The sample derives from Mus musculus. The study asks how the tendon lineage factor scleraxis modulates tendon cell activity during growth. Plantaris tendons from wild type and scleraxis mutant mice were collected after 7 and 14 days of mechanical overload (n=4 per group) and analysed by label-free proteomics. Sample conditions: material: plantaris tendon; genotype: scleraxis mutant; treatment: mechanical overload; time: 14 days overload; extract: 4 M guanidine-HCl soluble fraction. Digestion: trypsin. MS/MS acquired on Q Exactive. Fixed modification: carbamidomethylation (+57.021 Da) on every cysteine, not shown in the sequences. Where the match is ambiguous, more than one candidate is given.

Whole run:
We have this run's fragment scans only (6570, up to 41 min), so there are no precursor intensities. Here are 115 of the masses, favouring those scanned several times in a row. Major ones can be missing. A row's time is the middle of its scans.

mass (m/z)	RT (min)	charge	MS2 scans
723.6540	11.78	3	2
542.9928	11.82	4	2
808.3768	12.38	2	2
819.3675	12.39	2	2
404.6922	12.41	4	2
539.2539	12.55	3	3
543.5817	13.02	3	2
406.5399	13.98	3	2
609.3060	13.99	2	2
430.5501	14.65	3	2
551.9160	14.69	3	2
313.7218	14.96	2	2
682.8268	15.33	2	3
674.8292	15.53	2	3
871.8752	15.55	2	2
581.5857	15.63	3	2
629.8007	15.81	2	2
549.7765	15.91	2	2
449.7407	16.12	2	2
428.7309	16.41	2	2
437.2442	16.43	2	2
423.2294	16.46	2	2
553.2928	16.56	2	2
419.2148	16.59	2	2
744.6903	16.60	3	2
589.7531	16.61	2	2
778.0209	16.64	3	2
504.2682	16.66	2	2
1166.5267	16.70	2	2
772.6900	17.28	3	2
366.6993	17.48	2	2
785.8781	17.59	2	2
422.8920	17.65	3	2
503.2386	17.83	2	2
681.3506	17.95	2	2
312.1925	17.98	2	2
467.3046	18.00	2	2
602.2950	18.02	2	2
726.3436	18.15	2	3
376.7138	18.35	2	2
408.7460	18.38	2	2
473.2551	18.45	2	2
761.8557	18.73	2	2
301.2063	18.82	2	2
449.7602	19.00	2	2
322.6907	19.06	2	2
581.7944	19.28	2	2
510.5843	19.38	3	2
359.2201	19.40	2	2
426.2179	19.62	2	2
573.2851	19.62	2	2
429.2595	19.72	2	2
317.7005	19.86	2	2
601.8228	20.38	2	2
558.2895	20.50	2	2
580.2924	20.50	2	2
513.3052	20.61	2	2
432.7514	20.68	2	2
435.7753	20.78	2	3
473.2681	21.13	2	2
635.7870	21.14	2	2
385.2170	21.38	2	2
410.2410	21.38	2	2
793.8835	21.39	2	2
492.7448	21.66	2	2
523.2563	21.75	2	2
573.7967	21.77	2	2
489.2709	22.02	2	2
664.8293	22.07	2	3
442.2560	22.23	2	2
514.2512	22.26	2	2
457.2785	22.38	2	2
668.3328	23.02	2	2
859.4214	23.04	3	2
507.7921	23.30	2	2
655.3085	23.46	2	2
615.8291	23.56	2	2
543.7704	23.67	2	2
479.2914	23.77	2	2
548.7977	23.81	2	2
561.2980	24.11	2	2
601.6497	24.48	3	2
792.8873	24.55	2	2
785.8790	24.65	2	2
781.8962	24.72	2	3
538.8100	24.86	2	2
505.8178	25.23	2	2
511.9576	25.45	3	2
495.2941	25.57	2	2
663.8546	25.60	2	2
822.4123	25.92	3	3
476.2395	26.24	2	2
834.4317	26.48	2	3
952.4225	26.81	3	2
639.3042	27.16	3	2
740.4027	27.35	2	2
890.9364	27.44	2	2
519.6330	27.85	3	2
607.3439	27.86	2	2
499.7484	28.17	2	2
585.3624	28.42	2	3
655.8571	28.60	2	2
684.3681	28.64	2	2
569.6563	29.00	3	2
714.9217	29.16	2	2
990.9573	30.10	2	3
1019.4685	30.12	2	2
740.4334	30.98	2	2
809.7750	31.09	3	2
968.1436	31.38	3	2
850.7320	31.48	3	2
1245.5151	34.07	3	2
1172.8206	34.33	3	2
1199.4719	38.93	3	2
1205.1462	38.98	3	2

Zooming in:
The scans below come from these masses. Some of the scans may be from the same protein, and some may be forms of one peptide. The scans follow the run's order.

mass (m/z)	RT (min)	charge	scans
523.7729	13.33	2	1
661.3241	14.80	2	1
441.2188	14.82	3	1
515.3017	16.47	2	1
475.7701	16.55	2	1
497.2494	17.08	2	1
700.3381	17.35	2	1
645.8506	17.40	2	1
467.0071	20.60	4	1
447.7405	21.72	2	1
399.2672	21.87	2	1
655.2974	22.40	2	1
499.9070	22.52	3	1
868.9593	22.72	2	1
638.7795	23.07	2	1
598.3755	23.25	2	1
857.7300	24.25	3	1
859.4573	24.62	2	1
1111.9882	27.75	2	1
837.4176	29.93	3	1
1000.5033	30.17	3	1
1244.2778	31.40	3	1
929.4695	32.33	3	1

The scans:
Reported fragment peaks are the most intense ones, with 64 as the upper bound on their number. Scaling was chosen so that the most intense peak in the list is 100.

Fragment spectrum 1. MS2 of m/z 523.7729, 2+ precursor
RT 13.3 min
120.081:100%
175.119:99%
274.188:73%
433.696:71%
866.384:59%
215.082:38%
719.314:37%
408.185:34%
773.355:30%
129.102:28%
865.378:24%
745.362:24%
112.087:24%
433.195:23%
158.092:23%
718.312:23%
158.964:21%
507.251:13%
Annotated peaks:
- y1 +R, 175.119
- y2 +V, 274.188
- b4, 408.185
- b5 +V, 507.251
- b7 +HE, 773.355
- y1-NH3, 158.092
- a7, 745.362
- immonium R-NH3, 112.087
Candidate: KAADVHEVR with a sodium ion in place of a proton (+21.982 Da) (unlocalised)
ID confidence: very likely
Protein: Pyruvate kinase PKM (Pkm, P52480)

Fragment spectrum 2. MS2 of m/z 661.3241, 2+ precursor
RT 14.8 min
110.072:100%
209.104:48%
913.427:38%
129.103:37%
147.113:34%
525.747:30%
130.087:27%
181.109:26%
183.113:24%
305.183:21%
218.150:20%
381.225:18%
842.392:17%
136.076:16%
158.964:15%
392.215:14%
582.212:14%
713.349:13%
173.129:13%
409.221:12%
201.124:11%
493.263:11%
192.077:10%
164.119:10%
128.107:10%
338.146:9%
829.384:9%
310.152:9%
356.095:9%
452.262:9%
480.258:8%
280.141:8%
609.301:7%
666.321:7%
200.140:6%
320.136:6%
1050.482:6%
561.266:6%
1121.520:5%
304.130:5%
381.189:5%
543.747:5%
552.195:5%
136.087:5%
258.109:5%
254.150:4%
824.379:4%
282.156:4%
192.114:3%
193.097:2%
Annotated peaks:
- y1 +K, 147.113
- y2 +A, 218.150
- y3 +S, 305.183
- y4 +S, 392.215
- y5 +T, 493.263
- y7 +GY, 713.349
- y8 +E, 842.392
- y9 +A, 913.427
- y10 +H, 1050.482
- y10 2+, 525.747
- y11 +A, 1121.520
- y11 2+, 561.266
- b2 +VT, 201.124
- b4 +AH, 409.221
- b5 +A, 480.258
- b6 +E, 609.301
- b7 +G, 666.321
- b8 +Y, 829.384
- y1-H2O, 129.103
- y1-NH3, 130.087
- y2-H2O, 200.140
- y8-H2O, 824.379
- b2-H2O, 183.113
- b3-H2O, 254.150
- b11-H2O 2+, 543.747
- a2, 173.129
- a4, 381.225
- a5, 452.262
- AH-CO internal, 181.109
- AH internal, 209.104
- AEG internal, 258.109
- AHA internal, 280.141
- TAH internal, 310.152
- HAE-H2O internal, 320.136
- HAE internal, 338.146
- TAHA internal, 381.189
- immonium H, 110.072
- immonium Y, 136.076
Candidate: VTAHAEGYTSSAK
ID confidence: near certain
Protein: Adipocyte enhancer-binding protein 1 (Aebp1, Q640N1)

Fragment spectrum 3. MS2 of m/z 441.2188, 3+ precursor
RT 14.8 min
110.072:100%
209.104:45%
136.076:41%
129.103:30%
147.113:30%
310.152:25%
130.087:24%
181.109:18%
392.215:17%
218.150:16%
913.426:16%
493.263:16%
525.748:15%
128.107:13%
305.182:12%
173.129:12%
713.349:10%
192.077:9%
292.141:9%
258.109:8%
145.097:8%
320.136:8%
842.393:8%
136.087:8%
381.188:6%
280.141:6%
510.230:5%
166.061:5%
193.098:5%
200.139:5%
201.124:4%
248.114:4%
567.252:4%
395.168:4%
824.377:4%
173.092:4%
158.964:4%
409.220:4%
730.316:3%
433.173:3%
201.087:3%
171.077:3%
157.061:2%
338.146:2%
Same neutral mass as scan 2, at another charge and at about the same time. The peaks in common include that scan's y2, y3, y4, y5, y7, y8, y9 and y10 2+.
Annotated peaks:
- y1 +K, 147.113
- y2 +A, 218.150
- y3 +S, 305.182
- y4 +S, 392.215
- y5 +T, 493.263
- y7 +GY, 713.349
- y8 +E, 842.393
- y9 +A, 913.426
- y10 2+ +H, 525.748
- b2 +VT, 201.124
- b4 +AH, 409.220
- y1-H2O, 129.103
- y1-NH3, 130.087
- y2-H2O, 200.139
- y8-H2O, 824.377
- a2, 173.129
- TA-CO internal, 145.097
- TA internal, 173.092
- AH-CO internal, 181.109
- AE internal, 201.087
- AH internal, 209.104
- AEG internal, 258.109
- AHA internal, 280.141
- TAH-H2O internal, 292.141
- TAH internal, 310.152
- HAE-H2O internal, 320.136
- HAE internal, 338.146
- TAHA internal, 381.188
- HAEG internal, 395.168
- immonium H, 110.072
- immonium Y, 136.076
Candidate: VTAHAEGYTSSAK
ID confidence: near certain
Protein: Adipocyte enhancer-binding protein 1 (Aebp1, Q640N1)

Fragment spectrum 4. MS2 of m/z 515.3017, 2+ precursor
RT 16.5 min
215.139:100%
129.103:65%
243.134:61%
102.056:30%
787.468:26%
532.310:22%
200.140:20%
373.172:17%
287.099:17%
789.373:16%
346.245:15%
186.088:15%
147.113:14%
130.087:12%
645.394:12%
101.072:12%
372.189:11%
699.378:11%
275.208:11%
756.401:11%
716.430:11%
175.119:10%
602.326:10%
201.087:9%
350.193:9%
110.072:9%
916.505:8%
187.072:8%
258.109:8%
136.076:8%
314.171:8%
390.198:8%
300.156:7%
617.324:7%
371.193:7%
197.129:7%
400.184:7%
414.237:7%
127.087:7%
Annotated peaks:
- y1 +K, 147.113
- y2 +K, 275.208
- y3 +A, 346.245
- y5 +GE, 532.310
- y6 +L, 645.394
- y7 +A, 716.430
- y8 +A, 787.468
- y9 +E, 916.505
- b2 +LE, 243.134
- b3 +A, 314.171
- y1-H2O, 129.103
- y1-NH3, 130.087
- a2, 215.139
- GE internal, 187.072
- AK internal, 200.140
- EA internal, 201.087
- GEA internal, 258.109
- LGE internal, 300.156
- ALGE internal, 371.193
- immonium E, 102.056
Candidate: LEAALGEAKK
ID confidence: near certain
Protein: Prelamin-A/C (Lmna, P48678)

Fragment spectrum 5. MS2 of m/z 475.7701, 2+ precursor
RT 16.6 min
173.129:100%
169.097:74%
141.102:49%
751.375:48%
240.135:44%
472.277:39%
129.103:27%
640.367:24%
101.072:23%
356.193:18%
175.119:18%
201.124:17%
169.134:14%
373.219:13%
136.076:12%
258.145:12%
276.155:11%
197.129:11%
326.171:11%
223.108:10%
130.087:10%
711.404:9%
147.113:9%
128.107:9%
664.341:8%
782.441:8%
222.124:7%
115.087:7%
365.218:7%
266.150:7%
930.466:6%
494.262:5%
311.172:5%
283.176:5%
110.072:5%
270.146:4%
Annotated peaks:
- y1 +K, 147.113
- y2 +E, 276.155
- y4 +PV, 472.277
- y6 +PA, 640.367
- y7 +A, 711.404
- y8 +A, 782.441
- b2 +AP, 169.097
- b3 +A, 240.135
- b4 +A, 311.172
- y1-H2O, 129.103
- y1-NH3, 130.087
- y2-H2O, 258.145
- b3-H2O, 222.124
- a2, 141.102
- a4, 283.176
- PV-CO internal, 169.134
- PV internal, 197.129
- PAP internal, 266.150
- PVE internal, 326.171
- PAPV internal, 365.218
- PAPVE internal, 494.262
Candidate: APAAPAPVEK
ID confidence: near certain
Protein: Histone H1.3 (H1-3, P43277)

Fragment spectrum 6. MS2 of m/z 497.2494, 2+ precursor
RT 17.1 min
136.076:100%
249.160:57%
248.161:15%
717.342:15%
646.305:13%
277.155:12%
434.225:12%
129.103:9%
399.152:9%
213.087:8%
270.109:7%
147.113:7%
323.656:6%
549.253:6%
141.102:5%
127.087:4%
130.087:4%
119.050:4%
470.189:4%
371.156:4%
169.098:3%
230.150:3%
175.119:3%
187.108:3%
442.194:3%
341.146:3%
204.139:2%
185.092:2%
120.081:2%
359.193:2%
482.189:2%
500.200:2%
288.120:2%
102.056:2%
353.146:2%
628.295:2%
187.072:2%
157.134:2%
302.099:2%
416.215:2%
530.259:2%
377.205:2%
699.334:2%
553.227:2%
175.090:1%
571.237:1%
Annotated peaks:
- y1 +K, 147.113
- y2 +T, 248.161
- y3 +E, 377.205
- y4 +G, 434.225
- y5 +D, 549.253
- y6 +P, 646.305
- y6 2+, 323.656
- y7 +A, 717.342
- b2 +YI, 277.155
- y1-H2O, 129.103
- y1-NH3, 130.087
- y2-H2O, 230.150
- y3-H2O, 359.193
- y4-H2O, 416.215
- y6-H2O, 628.295
- y7-H2O, 699.334
- a2, 249.160
- AP-CO internal, 141.102
- AP internal, 169.098
- PD-CO internal, 185.092
- GE internal, 187.072
- PD internal, 213.087
- PDG internal, 270.109
- GET internal, 288.120
- DGE internal, 302.099
- APDG internal, 341.146
- PDGE internal, 399.152
- PDGET internal, 500.200
- immonium E, 102.056
- immonium Y, 136.076
Candidate: YIAPDGETK
ID confidence: near certain
Protein: Tenascin-N (Tnn, Q80Z71)

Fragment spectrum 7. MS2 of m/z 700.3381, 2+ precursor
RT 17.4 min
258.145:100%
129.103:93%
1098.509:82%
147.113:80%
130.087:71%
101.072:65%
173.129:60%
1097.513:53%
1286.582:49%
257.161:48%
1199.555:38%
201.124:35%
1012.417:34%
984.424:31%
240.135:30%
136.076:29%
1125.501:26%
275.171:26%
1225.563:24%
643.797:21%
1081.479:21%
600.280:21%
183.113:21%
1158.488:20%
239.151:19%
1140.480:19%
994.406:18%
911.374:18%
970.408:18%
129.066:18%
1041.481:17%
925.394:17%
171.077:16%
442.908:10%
Annotated peaks:
- y1 +K, 147.113
- y2 +Q, 275.171
- y10, 1041.481
- y11 +G, 1098.509
- y12 +T, 1199.555
- y12 2+, 600.280
- y13 +S, 1286.582
- y13 2+, 643.797
- b2 +IS, 201.124
- b10, 911.374
- b11 +T, 1012.417
- b12 +L, 1125.501
- y1-H2O, 129.103
- y1-NH3, 130.087
- y2-H2O, 257.161
- y2-NH3, 258.145
- y11-NH3, 1081.479
- b2-H2O, 183.113
- b11-H2O, 994.406
- a2, 173.129
- a11, 984.424
- a12, 1097.513
- immonium Q, 101.072
Candidate: ISTGGGETGETLQK, carrying a sodium ion in place of a proton (+21.982 Da) at an undetermined site
ID confidence: very likely
Protein: Periostin (Postn, Q62009)

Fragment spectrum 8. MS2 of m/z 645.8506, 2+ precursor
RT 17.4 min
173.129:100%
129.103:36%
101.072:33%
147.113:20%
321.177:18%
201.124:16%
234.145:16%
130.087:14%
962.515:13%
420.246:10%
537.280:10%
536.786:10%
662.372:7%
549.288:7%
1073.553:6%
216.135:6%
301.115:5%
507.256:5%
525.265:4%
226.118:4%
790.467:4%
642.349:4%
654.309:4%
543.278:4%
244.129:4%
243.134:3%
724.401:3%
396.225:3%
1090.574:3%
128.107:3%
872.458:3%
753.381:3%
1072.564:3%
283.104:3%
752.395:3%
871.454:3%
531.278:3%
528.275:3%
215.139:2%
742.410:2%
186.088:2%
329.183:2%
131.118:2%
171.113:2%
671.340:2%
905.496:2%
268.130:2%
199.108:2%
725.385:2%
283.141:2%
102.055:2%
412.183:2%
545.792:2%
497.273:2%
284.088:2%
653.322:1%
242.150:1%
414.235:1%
Annotated peaks:
- y1 +K, 147.113
- y2 +S, 234.145
- y3 +S, 321.177
- y4 +V, 420.246
- y5 +E, 549.288
- y6 +L, 662.372
- y7 +K, 790.467
- y8 +D, 905.496
- y9 +G, 962.515
- y10 +Q, 1090.574
- y10 2+, 545.792
- b2 +SL, 201.124
- b3 +Q, 329.183
- b7, 742.410
- b8 +E, 871.454
- y1-H2O, 129.103
- y1-NH3, 130.087
- y2-H2O, 216.135
- y5-H2O, 531.278
- y10-H2O, 1072.564
- y10-NH3, 1073.553
- y10-H2O 2+, 536.786
- y10-NH3 2+, 537.280
- b7-H2O, 724.401
- b7-NH3, 725.385
- a2, 173.129
- QG internal, 186.088
- LE-CO internal, 215.139
- LQ internal, 242.150
- LE internal, 243.134
- DK internal, 244.129
- QGD internal, 301.115
- GDKL internal, 414.235
- immonium Q, 101.072
- immonium E, 102.055
- b8 iso1, 872.458
Candidate: SLQGDKLEVSSK
ID confidence: near certain
Protein: Transforming growth factor-beta-induced protein ig-h3 (Tgfbi, P82198)

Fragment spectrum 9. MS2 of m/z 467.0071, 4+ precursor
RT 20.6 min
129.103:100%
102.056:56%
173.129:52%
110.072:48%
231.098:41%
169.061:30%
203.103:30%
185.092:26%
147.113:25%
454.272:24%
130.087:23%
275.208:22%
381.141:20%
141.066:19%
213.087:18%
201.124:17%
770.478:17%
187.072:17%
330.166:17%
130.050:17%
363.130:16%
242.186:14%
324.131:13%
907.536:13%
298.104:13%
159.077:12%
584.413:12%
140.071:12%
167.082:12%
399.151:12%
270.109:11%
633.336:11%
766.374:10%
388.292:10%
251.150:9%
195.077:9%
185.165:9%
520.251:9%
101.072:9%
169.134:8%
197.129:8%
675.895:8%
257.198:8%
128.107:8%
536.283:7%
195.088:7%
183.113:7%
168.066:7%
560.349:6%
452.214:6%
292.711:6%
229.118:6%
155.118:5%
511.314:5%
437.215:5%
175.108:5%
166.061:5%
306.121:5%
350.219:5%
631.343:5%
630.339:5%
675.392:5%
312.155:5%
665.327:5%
Annotated peaks:
- y1 +K, 147.113
- y2 +K, 275.208
- y3 +I, 388.292
- y5 +PV, 584.413
- y5 2+, 292.711
- y7 +GE, 770.478
- y8 +H, 907.536
- y8 2+, 454.272
- y10 2+ +VI, 560.349
- y12 2+ +TE, 675.392
- b2 +EG, 187.072
- y1-H2O, 129.103
- y1-NH3, 130.087
- y2-H2O, 257.198
- b2-H2O, 169.061
- b3-H2O, 298.104
- b4-H2O, 399.151
- a1, 102.056
- a2, 159.077
- HGE-H2O internal, 306.121
- ETV-H2O internal, 312.155
- HGE internal, 324.131
- ETV internal, 330.166
- VIH internal, 350.219
- IHGE internal, 437.215
- immonium H, 110.072
- y12 2+ iso1, 675.895
Candidate: EGETVTEVIHGEPVIKK
ID confidence: near certain
Protein: Periostin (Postn, Q62009)

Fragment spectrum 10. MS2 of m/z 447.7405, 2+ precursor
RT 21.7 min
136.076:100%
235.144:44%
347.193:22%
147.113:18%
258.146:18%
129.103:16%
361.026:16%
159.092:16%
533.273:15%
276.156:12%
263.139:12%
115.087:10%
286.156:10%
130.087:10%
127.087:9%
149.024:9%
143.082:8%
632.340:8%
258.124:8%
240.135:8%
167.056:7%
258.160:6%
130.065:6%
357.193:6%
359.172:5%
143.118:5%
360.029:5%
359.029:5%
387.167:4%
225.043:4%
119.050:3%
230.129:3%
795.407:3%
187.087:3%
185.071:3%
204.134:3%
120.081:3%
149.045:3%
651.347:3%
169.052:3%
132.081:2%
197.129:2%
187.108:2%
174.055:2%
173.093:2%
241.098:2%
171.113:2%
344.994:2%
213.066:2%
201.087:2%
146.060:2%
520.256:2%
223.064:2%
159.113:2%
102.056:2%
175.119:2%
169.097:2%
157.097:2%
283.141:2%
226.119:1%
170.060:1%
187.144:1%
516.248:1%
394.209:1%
Annotated peaks:
- y1 +K, 147.113
- y2 +E, 276.156
- y3 +A, 347.193
- y4 +W, 533.273
- y5 +V, 632.340
- y6 +Y, 795.407
- b2 +VY, 263.139
- y1-H2O, 129.103
- y1-NH3, 130.087
- y2-H2O, 258.146
- y4-NH3, 516.248
- a2, 235.144
- AE-CO internal, 173.093
- AE internal, 201.087
- WA-CO internal, 230.129
- WA internal, 258.124
- VW-CO internal, 258.160
- VW internal, 286.156
- VWA internal, 357.193
- WAE internal, 387.167
- YVWA internal, 520.256
- immonium E, 102.056
- immonium Y, 136.076
- immonium W, 159.092
Candidate: VYVWAEK
ID confidence: near certain
Protein: Tenascin-N (Tnn, Q80Z71)

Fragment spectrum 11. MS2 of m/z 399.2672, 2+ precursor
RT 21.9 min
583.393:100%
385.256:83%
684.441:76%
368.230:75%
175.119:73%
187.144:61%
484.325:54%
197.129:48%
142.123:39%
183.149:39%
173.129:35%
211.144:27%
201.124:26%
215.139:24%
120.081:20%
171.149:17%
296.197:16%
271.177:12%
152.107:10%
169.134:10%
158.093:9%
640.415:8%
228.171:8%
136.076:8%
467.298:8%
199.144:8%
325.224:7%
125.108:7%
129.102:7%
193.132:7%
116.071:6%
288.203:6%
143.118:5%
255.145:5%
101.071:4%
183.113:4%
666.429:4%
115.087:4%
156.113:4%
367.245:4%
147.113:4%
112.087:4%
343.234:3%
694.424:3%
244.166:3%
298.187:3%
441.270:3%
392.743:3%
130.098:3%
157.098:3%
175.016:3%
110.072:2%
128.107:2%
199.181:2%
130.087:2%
Annotated peaks:
- y1 +R, 175.119
- y2 +I, 288.203
- y3 +P, 385.256
- y4 +V, 484.325
- y5 +V, 583.393
- y6 +T, 684.441
- b2 +IT, 215.139
- y1-NH3, 158.093
- y2-NH3, 271.177
- y3-H2O, 367.245
- y3-NH3, 368.230
- y4-NH3, 467.298
- y6-H2O, 666.429
- b2-H2O, 197.129
- b3-H2O, 296.197
- a2, 187.144
- VV-CO internal, 171.149
- TV-CO internal, 173.129
- TV-H2O internal, 183.113
- PI-CO internal, 183.149
- VV internal, 199.144
- TV internal, 201.124
- PI internal, 211.144
- immonium R-NH3, 112.087
Candidate: ITVVPIR
ID confidence: near certain
Protein: Tenascin-N (Tnn, Q80Z71)

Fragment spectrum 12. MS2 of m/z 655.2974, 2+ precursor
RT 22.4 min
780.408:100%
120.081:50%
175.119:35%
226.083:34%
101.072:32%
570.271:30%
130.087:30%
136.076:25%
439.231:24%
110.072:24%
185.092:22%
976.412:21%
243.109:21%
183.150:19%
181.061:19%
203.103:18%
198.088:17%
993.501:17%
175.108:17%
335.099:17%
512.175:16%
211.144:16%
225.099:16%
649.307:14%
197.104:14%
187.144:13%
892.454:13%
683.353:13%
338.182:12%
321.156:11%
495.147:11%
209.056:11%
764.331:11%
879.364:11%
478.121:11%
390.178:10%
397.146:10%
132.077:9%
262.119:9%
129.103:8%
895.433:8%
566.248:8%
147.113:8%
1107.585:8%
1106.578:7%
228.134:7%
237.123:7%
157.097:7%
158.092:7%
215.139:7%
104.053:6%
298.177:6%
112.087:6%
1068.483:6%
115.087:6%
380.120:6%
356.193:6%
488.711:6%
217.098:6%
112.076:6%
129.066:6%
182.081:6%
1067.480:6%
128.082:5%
Annotated peaks:
- y1 +R, 175.119
- y2 +Y, 338.182
- y3 +T, 439.231
- y4 +M, 570.271
- y5 +L, 683.353
- y6 +P, 780.408
- y7 +D, 895.433
- y9 +GD, 1067.480
- b2 +QN, 243.109
- y1-NH3, 158.092
- y2-NH3, 321.156
- b2-H2O, 225.099
- b2-NH3, 226.083
- b4-H2O, 397.146
- b5-H2O, 512.175
- a1, 101.072
- PL-CO internal, 183.150
- PL internal, 211.144
- immonium M, 104.053
- immonium R-NH3, 112.087
- immonium Y, 136.076
- y9 iso1, 1068.483
Candidate: QNGDDPLMTYR
ID confidence: near certain
Protein: Prelamin-A/C (Lmna, P48678)

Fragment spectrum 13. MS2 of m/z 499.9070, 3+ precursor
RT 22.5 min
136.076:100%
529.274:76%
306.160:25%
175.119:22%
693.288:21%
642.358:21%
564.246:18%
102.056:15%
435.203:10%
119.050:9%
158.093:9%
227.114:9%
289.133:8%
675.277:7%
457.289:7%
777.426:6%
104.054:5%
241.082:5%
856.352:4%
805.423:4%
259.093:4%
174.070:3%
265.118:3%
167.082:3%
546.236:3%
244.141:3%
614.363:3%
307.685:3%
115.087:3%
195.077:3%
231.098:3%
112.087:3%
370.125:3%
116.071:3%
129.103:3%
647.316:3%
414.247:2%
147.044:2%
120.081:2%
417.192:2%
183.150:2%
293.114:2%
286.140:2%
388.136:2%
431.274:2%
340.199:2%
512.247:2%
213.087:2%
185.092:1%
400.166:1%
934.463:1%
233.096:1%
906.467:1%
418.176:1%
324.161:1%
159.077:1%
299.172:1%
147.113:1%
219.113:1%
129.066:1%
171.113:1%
Annotated peaks:
- y1 +R, 175.119
- y2 +M, 306.160
- y3 +E, 435.203
- y4 +E, 564.246
- y5 +E, 693.288
- y6 +Y, 856.352
- b2 +SR, 244.141
- b4 +LG, 414.247
- b5 +D, 529.274
- b6 +L, 642.358
- b7 +Y, 805.423
- b8 +E, 934.463
- y1-NH3, 158.093
- y2-NH3, 289.133
- y3-H2O, 417.192
- y3-NH3, 418.176
- y4-H2O, 546.236
- y5-H2O, 675.277
- b2-NH3, 227.114
- b3-NH3, 340.199
- b5-NH3, 512.247
- a6, 614.363
- a7, 777.426
- a8, 906.467
- LG internal, 171.113
- EE-CO internal, 231.098
- EE-H2O internal, 241.082
- EE internal, 259.093
- YE-CO internal, 265.118
- LGD internal, 286.140
- YE internal, 293.114
- EEE-H2O internal, 370.125
- EEE internal, 388.136
- immonium E, 102.056
- immonium M, 104.054
- immonium R-NH3, 112.087
- immonium Y, 136.076
Candidate: SRLGDLYEEEMR
ID confidence: near certain
Protein: Vimentin (Vim, P20152)

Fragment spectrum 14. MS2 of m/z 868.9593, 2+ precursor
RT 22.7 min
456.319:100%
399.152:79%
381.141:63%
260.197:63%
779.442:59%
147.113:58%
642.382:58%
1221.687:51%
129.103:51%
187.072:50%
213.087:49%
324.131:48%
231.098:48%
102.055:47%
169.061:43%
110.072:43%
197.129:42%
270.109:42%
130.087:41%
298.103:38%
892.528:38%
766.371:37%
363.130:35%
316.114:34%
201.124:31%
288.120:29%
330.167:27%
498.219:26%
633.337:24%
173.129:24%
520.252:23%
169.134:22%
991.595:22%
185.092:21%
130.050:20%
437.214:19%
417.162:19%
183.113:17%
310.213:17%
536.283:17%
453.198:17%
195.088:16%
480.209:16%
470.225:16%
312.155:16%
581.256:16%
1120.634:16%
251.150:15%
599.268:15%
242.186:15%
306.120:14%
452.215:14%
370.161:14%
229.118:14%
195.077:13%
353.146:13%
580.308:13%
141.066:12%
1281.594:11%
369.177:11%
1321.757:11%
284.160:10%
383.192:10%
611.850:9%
Relative to scan 9, the neutral mass is about 128.10 Da lighter. The peaks in common include scan 9's b2 and y1. Moved by the same mass: that scan's y3 to 260.197 (y2 here), y5 to 456.319 (y4 here), y7 to 642.382 (y6 here), y8 to 779.442 (y7 here).
Annotated peaks:
- y1 +K, 147.113
- y2 +I, 260.197
- y4 +PV, 456.319
- y6 +GE, 642.382
- y7 +H, 779.442
- y8 +I, 892.528
- y9 +V, 991.595
- y10 +E, 1120.634
- y11 +T, 1221.687
- b2 +EG, 187.072
- b3 +E, 316.114
- b4 +T, 417.162
- b12, 1281.594
- y1-H2O, 129.103
- y1-NH3, 130.087
- y2-H2O, 242.186
- b2-H2O, 169.061
- b3-H2O, 298.103
- b4-H2O, 399.152
- b5-H2O, 498.219
- b6-H2O, 599.268
- a1, 102.055
- a3, 288.120
- PV-CO internal, 169.134
- TV-CO internal, 173.129
- TV-H2O internal, 183.113
- HG internal, 195.088
- PV internal, 197.129
- TV internal, 201.124
- ET-H2O internal, 213.087
- EV internal, 229.118
- ET internal, 231.098
- IH internal, 251.150
- HGE-H2O internal, 306.120
- PVI internal, 310.213
- ETV-H2O internal, 312.155
- HGE internal, 324.131
- ETV internal, 330.167
- GEPV internal, 383.192
- IHGE internal, 437.214
- immonium H, 110.072
Candidate: EGETVTEVIHGEPVIK
ID confidence: near certain
Protein: Periostin (Postn, Q62009)

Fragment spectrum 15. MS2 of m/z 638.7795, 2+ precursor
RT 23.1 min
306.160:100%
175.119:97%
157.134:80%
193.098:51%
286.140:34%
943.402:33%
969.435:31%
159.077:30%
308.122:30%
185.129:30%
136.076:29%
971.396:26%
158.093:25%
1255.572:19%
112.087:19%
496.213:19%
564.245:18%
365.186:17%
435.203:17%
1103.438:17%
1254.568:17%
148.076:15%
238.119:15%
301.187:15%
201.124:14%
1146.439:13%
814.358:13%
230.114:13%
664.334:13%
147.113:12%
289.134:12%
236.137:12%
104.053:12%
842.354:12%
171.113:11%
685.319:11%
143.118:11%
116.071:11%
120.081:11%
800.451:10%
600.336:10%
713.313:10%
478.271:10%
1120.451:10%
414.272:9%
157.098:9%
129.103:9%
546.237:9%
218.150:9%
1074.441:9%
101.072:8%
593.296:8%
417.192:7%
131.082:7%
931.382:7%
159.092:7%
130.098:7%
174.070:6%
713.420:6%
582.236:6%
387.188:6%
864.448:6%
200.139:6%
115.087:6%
Against scan 13, this peptide measures about 221.15 Da lighter. Shared peaks include that scan's y1, y2, y3 and y4. Moved by the same mass: scan 13's b5 to 308.122 (b3 here), b8 to 713.313 (b6 here).
Annotated peaks:
- y1 +R, 175.119
- y2 +M, 306.160
- y3 +E, 435.203
- y4 +E, 564.245
- y7 +LYE, 969.435
- y9 2+ +GD(na), 582.236
- b2 +LG, 171.113
- b3 +D(na), 308.122
- b6 +LYE, 713.313
- b7 +E, 842.354
- b8 +E, 971.396
- y1-NH3, 158.093
- y2-NH3, 289.134
- y3-H2O, 417.192
- y4-H2O, 546.237
- y9-NH3, 1146.439
- a2, 143.118
- a6, 685.319
- a7, 814.358
- a8, 943.402
- immonium M, 104.053
- immonium R-NH3, 112.087
- immonium Y, 136.076
Candidate: LGDLYEEEMR with a sodium ion in place of a proton (+21.982 Da) (unlocalised)
ID confidence: very likely
Protein: Vimentin (Vim, P20152)

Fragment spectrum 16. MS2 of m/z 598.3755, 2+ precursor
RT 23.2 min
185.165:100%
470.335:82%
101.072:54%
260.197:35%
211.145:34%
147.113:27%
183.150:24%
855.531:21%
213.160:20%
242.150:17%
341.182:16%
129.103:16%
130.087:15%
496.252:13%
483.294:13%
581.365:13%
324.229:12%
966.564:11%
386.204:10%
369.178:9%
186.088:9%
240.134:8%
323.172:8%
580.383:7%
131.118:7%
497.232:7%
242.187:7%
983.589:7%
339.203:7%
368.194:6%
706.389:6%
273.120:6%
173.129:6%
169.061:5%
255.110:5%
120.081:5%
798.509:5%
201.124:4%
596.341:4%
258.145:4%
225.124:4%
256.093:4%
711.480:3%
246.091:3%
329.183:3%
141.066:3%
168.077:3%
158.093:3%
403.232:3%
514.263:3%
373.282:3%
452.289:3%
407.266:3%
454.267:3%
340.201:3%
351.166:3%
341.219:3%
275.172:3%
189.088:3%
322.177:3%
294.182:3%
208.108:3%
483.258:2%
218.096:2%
Annotated peaks:
- y1 +K, 147.113
- y2 +I, 260.197
- y3 +I, 373.282
- y4 +P, 470.335
- y6 +LQ, 711.480
- y7 +S, 798.509
- y8 +G, 855.531
- y9 +Q, 983.589
- b2 +VI, 213.160
- b3 +Q, 341.219
- y1-H2O, 129.103
- y1-NH3, 130.087
- y2-H2O, 242.187
- y5-NH3, 581.365
- y9-NH3, 966.564
- y9-H2O 2+, 483.294
- a2, 185.165
- QG-CO internal, 158.093
- SL-CO internal, 173.129
- PI-CO internal, 183.150
- QG internal, 186.088
- SL internal, 201.124
- PI internal, 211.145
- GSL-H2O internal, 240.134
- IQ internal, 242.150
- QGS-H2O internal, 255.110
- GSL internal, 258.145
- QGS internal, 273.120
- PII internal, 324.229
- SLQ internal, 329.183
- LQP internal, 339.203
- IQGS internal, 386.204
- LQPI internal, 452.289
- immonium Q, 101.072
Candidate: VIQGSLQPIIK
ID confidence: near certain
Protein: Periostin (Postn, Q62009)

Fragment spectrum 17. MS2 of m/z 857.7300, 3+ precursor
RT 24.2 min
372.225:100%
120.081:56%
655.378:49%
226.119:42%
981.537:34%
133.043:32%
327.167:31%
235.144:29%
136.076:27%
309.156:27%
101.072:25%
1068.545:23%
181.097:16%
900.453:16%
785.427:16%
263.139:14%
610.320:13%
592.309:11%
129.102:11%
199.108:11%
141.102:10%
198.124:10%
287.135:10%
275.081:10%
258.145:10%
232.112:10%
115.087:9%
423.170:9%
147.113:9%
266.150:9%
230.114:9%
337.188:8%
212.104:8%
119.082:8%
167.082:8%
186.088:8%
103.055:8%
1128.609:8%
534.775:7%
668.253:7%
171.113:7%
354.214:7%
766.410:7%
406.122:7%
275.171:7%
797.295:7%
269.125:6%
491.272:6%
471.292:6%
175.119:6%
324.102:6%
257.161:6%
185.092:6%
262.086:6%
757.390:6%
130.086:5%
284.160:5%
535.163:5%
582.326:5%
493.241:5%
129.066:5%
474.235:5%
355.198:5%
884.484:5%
Annotated peaks:
- y1 +K, 147.113
- y2 +Q, 275.171
- y3 +P, 372.225
- y4 +V, 471.292
- y6 +PS, 655.378
- y8 +TQ, 884.484
- y9 +P, 981.537
- y9 2+, 491.272
- y10 +F, 1128.609
- b2 +VY, 263.139
- b3 +C, 423.170
- b5 +NM, 668.253
- b6 +E, 797.295
- y1-H2O, 129.102
- y1-NH3, 130.086
- y2-H2O, 257.161
- y2-NH3, 258.145
- y3-H2O, 354.214
- y3-NH3, 355.198
- y7-NH3, 766.410
- a2, 235.144
- PS-H2O internal, 167.082
- PT-CO internal, 171.113
- PT-H2O internal, 181.097
- PS internal, 185.092
- GQ internal, 186.088
- QP-CO internal, 198.124
- PT internal, 199.108
- QT-H2O internal, 212.104
- QP internal, 226.119
- QT internal, 230.114
- TC internal, 262.086
- PSV-H2O internal, 266.150
- TGQ-H2O internal, 269.125
- CN internal, 275.081
- PSV internal, 284.160
- TGQ internal, 287.135
- PTQ-H2O internal, 309.156
- YC internal, 324.102
- PTQ internal, 327.167
- CNM internal, 406.122
- FPTQ internal, 474.235
- CNME internal, 535.163
- PTQPSV internal, 610.320
- immonium Q, 101.072
- immonium F, 120.081
- immonium C(cam), 133.043
- immonium Y, 136.076
Candidate: VYCNMETGQTCVFPTQPSVPQK
ID confidence: near certain
Protein: Collagen alpha-1(I) chain (Col1a1, P11087)

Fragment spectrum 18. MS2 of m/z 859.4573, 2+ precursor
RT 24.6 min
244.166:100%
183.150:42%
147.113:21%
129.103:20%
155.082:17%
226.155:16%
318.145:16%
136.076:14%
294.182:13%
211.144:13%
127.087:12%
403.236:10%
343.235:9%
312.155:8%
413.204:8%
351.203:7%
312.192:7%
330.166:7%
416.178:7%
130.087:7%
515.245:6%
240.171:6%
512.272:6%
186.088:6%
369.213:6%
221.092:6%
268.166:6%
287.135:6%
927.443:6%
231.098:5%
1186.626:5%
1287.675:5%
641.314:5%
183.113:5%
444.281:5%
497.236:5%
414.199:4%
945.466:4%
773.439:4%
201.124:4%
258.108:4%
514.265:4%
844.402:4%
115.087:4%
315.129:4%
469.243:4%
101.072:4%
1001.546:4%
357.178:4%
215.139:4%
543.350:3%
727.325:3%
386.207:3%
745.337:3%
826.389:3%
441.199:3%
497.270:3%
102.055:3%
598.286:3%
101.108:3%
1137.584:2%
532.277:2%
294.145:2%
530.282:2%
Annotated peaks:
- y1 +K, 147.113
- y2 +P, 244.166
- y3 +V, 343.235
- y4 +T, 444.281
- y5 +V, 543.350
- y7 +TE, 773.439
- y9 +EV, 1001.546
- y11 +GQ, 1186.626
- y12 +T, 1287.675
- b2 +YG, 221.092
- b3 +P, 318.145
- b5 +LT, 532.277
- b9, 945.466
- y1-H2O, 129.103
- y1-NH3, 130.087
- y2-H2O, 226.155
- b5-H2O, 514.265
- GPL internal, 268.166
- TGQ internal, 287.135
- PLT-H2O internal, 294.182
- EVT-H2O internal, 312.155
- PLT internal, 312.192
- GQE internal, 315.129
- EVT internal, 330.166
- QEV internal, 357.178
- GPLT internal, 369.213
- GQEV internal, 414.199
- TGQE internal, 416.178
- PLTGQ internal, 497.270
- immonium Q, 101.072
- immonium K, 101.108
- immonium E, 102.055
- immonium Y, 136.076
Candidate: YGPLTGQEVTEVTVPK
ID confidence: near certain
Protein: Tenascin-N (Tnn, Q80Z71)

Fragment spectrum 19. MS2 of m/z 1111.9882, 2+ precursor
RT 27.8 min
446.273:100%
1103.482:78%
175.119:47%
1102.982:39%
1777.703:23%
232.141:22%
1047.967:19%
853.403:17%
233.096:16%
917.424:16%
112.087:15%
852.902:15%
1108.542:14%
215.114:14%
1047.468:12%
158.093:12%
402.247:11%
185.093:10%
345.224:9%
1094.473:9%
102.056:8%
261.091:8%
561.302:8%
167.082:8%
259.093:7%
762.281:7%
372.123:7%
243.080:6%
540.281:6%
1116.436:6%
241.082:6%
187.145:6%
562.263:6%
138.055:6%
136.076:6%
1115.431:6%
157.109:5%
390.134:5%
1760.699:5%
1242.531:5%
Annotated peaks:
- y1 +R, 175.119
- y2 +G, 232.141
- y3 +I, 345.224
- y4 +T, 446.273
- y5 +D, 561.302
- y10, 1108.542
- y16 2+, 917.424
- y18 2+ +ME, 1047.468
- b2 +EM, 261.091
- b3 +E, 390.134
- b9, 1115.431
- b15, 1777.703
- y1-H2O, 157.109
- y1-NH3, 158.093
- y2-NH3, 215.114
- b2-H2O, 243.080
- b3-H2O, 372.123
- a1, 102.056
- a2, 233.096
- prec-H2O 2+, 1102.982
- prec-NH3 2+, 1103.482
- immonium R-NH3, 112.087
- immonium Y, 136.076
- y18 2+ iso1, 1047.967
- b9 iso1, 1116.436
Candidate: EMEENFALEAANYQDTIGR, carrying a sodium ion in place of a proton (+21.982 Da) at an undetermined site
ID confidence: very likely
Protein: Vimentin (Vim, P20152)

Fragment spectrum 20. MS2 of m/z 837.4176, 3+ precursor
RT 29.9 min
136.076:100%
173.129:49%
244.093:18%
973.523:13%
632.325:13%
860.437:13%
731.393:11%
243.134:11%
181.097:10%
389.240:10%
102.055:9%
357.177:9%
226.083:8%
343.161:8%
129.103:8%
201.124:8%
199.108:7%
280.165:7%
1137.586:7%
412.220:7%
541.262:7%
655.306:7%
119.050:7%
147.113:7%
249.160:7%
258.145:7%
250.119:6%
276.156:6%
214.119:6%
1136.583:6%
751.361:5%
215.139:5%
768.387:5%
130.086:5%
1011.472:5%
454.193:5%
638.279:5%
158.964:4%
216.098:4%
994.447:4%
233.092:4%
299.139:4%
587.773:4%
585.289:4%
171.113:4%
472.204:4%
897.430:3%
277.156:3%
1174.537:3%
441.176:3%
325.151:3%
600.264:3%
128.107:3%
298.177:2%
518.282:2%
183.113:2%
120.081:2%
Annotated peaks:
- y1 +K, 147.113
- y2 +E, 276.156
- y3 +L, 389.240
- y4 +E, 518.282
- y5 +N, 632.325
- y6 +V, 731.393
- y7 +E, 860.437
- y8 +L, 973.523
- y9 +Y, 1136.583
- b2 +SI, 201.124
- b3 +P, 298.177
- y1-H2O, 129.103
- y1-NH3, 130.086
- y2-H2O, 258.145
- b2-H2O, 183.113
- b3-H2O, 280.165
- a2, 173.129
- PT-CO internal, 171.113
- PT-H2O internal, 181.097
- PT internal, 199.108
- VN internal, 214.119
- LE-CO internal, 215.139
- NE-CO internal, 216.098
- NE-H2O internal, 226.083
- LE internal, 243.134
- NE internal, 244.093
- YL-CO internal, 249.160
- YL internal, 277.156
- VNE-H2O internal, 325.151
- VNE internal, 343.161
- ENL internal, 357.177
- PTVN internal, 412.220
- NYY internal, 441.176
- EVNE internal, 472.204
- PTVNE internal, 541.262
- PTVNEN internal, 655.306
- immonium E, 102.055
- immonium Y, 136.076
- y9 iso1, 1137.586
Candidate: SIPTVNENLENYYLEVNELEK
ID confidence: near certain
Protein: Lumican (Lum, P51885)

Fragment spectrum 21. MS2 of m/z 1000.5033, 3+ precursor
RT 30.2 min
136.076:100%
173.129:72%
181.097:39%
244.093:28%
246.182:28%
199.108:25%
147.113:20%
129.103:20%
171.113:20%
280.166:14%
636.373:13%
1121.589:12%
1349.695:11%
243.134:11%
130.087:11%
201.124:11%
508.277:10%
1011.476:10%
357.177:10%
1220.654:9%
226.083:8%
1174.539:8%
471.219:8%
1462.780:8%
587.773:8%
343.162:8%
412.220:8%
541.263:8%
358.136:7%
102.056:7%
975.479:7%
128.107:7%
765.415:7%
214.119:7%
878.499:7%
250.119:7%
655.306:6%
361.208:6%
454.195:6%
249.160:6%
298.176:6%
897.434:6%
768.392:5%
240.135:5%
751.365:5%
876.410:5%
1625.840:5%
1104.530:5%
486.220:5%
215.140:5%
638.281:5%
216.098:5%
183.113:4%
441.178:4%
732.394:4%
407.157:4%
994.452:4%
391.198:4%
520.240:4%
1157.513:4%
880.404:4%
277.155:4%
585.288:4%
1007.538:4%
Relative to scan 20, this peptide measures about 489.26 Da heavier. Shared peaks include scan 20's b2, b3 and y1. Moved by the same mass: that scan's y2 to 765.415 (y6 here), y3 to 878.499 (y7 here), y4 to 1007.538 (y8 here), y5 to 1121.589 (y9 here), y6 to 1220.654 (y10 here).
Annotated peaks:
- y1 +K, 147.113
- y2 +V, 246.182
- y3 +D, 361.208
- y4 +F, 508.277
- y5 +K, 636.373
- y6 +E, 765.415
- y7 +L, 878.499
- y8 +E, 1007.538
- y9 +N, 1121.589
- y10 +V, 1220.654
- y11 +E, 1349.695
- y12 +L, 1462.780
- y13 +Y, 1625.840
- b2 +SI, 201.124
- b3 +P, 298.176
- y1-H2O, 129.103
- y1-NH3, 130.087
- b2-H2O, 183.113
- b3-H2O, 280.166
- a2, 173.129
- PT-CO internal, 171.113
- PT-H2O internal, 181.097
- PT internal, 199.108
- VN internal, 214.119
- LE-CO internal, 215.140
- NE-CO internal, 216.098
- NE-H2O internal, 226.083
- LE internal, 243.134
- NE internal, 244.093
- YL-CO internal, 249.160
- YL internal, 277.155
- VNE internal, 343.162
- ENL internal, 357.177
- NEN internal, 358.136
- KFD internal, 391.198
- ENY internal, 407.157
- PTVN internal, 412.220
- NYY internal, 441.178
- NENL internal, 471.219
- ENLE internal, 486.220
- LENY internal, 520.240
- PTVNE internal, 541.263
- PTVNEN internal, 655.306
- immonium E, 102.056
- immonium Y, 136.076
Candidate: SIPTVNENLENYYLEVNELEKFDVK
ID confidence: near certain
Protein: Lumican (Lum, P51885)

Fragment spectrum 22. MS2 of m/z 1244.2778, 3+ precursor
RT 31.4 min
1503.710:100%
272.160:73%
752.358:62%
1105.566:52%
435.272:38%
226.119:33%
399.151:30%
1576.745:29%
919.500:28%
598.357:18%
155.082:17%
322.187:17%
Annotated peaks:
- y2 +FR, 322.187
- y3 +I, 435.272
- y7, 919.500
- y9 +GE, 1105.566
- y13, 1503.710
- y13 2+, 752.358
- b3 +SAL, 272.160
- b6 +VQV, 598.357
- PG internal, 155.082
- PQ internal, 226.119
- PGED internal, 399.151
Candidate: SALVQVETDPQSLSDDGTSLLAPGEDGEEQNIIFR
ID confidence: toss-up
Protein: Tenascin-N (Tnn, Q80Z71), if the peptide is right

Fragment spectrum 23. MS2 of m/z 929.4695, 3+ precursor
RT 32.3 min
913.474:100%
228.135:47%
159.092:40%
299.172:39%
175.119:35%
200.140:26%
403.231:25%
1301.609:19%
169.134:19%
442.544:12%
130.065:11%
Annotated peaks:
- y1 +R, 175.119
- y3 +ID, 403.231
- y8, 913.474
- y11 +SWD, 1301.609
- b2 +NL, 228.135
- b3 +A, 299.172
- a2, 200.140
- immonium W, 159.092
Candidate: NLAIDQVTETTLSVSWDPVQADIDR
ID confidence: very likely
Protein: Tenascin-N (Tnn, Q80Z71)

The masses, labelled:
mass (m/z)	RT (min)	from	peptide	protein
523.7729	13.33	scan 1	KAADVHEVR + a sodium ion in place of a proton (+21.982 Da) (site open)	Pkm
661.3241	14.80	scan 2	VTAHAEGYTSSAK	Aebp1
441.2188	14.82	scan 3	VTAHAEGYTSSAK	Aebp1
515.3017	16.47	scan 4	LEAALGEAKK	Lmna
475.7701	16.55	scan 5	APAAPAPVEK	H1-3
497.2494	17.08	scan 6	YIAPDGETK	Tnn
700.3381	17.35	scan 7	ISTGGGETGETLQK with a sodium ion in place of a proton (+21.982 Da); the site is not settled	Postn
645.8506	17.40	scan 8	SLQGDKLEVSSK	Tgfbi
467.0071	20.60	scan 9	EGETVTEVIHGEPVIKK	Postn
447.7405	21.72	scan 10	VYVWAEK	Tnn
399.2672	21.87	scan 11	ITVVPIR	Tnn
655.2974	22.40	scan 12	QNGDDPLMTYR	Lmna
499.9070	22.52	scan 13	SRLGDLYEEEMR	Vim
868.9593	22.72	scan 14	EGETVTEVIHGEPVIK	Postn
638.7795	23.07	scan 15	LGDLYEEEMR and a sodium ion in place of a proton (+21.982 Da), position not fixed by the fragments	Vim
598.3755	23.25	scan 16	VIQGSLQPIIK	Postn
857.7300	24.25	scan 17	VYCNMETGQTCVFPTQPSVPQK	Col1a1
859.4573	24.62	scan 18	YGPLTGQEVTEVTVPK	Tnn
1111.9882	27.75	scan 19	EMEENFALEAANYQDTIGR, carrying a sodium ion in place of a proton (+21.982 Da) at an undetermined site	Vim
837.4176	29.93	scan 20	SIPTVNENLENYYLEVNELEK	Lum
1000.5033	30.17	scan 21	SIPTVNENLENYYLEVNELEKFDVK	Lum
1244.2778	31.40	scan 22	SALVQVETDPQSLSDDGTSLLAPGEDGEEQNIIFR (uncertain)	Tnn, if the peptide is right
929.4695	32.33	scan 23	NLAIDQVTETTLSVSWDPVQADIDR	Tnn

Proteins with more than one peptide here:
- Scans 4 and 12: 2 peptides of Prelamin-A/C (Lmna, P48678). These scans cover residues 172-181 and 472-482 of its 665 residues.
- Scans 6, 10, 11, 18 and 23: 5 peptides of Tenascin-N (Tnn, Q80Z71). These scans cover residues 385-400, 421-427, 477-485, 597-603 and 976-1000 of its 1560 residues. Scan 22 may belong here too.
- Scans 7, 9, 14 and 16: 4 peptides of Periostin (Postn, Q62009). These scans cover residues 686-696, 718-734 and 767-780 of its 838 residues.
- Scans 13, 15 and 19: 3 peptides of Vimentin (Vim, P20152). These scans cover residues 144-155 and 346-364 of its 466 residues.
- Scans 20 and 21: 2 peptides of Lumican (Lum, P51885). These scans cover residues 268-292 of its 338 residues.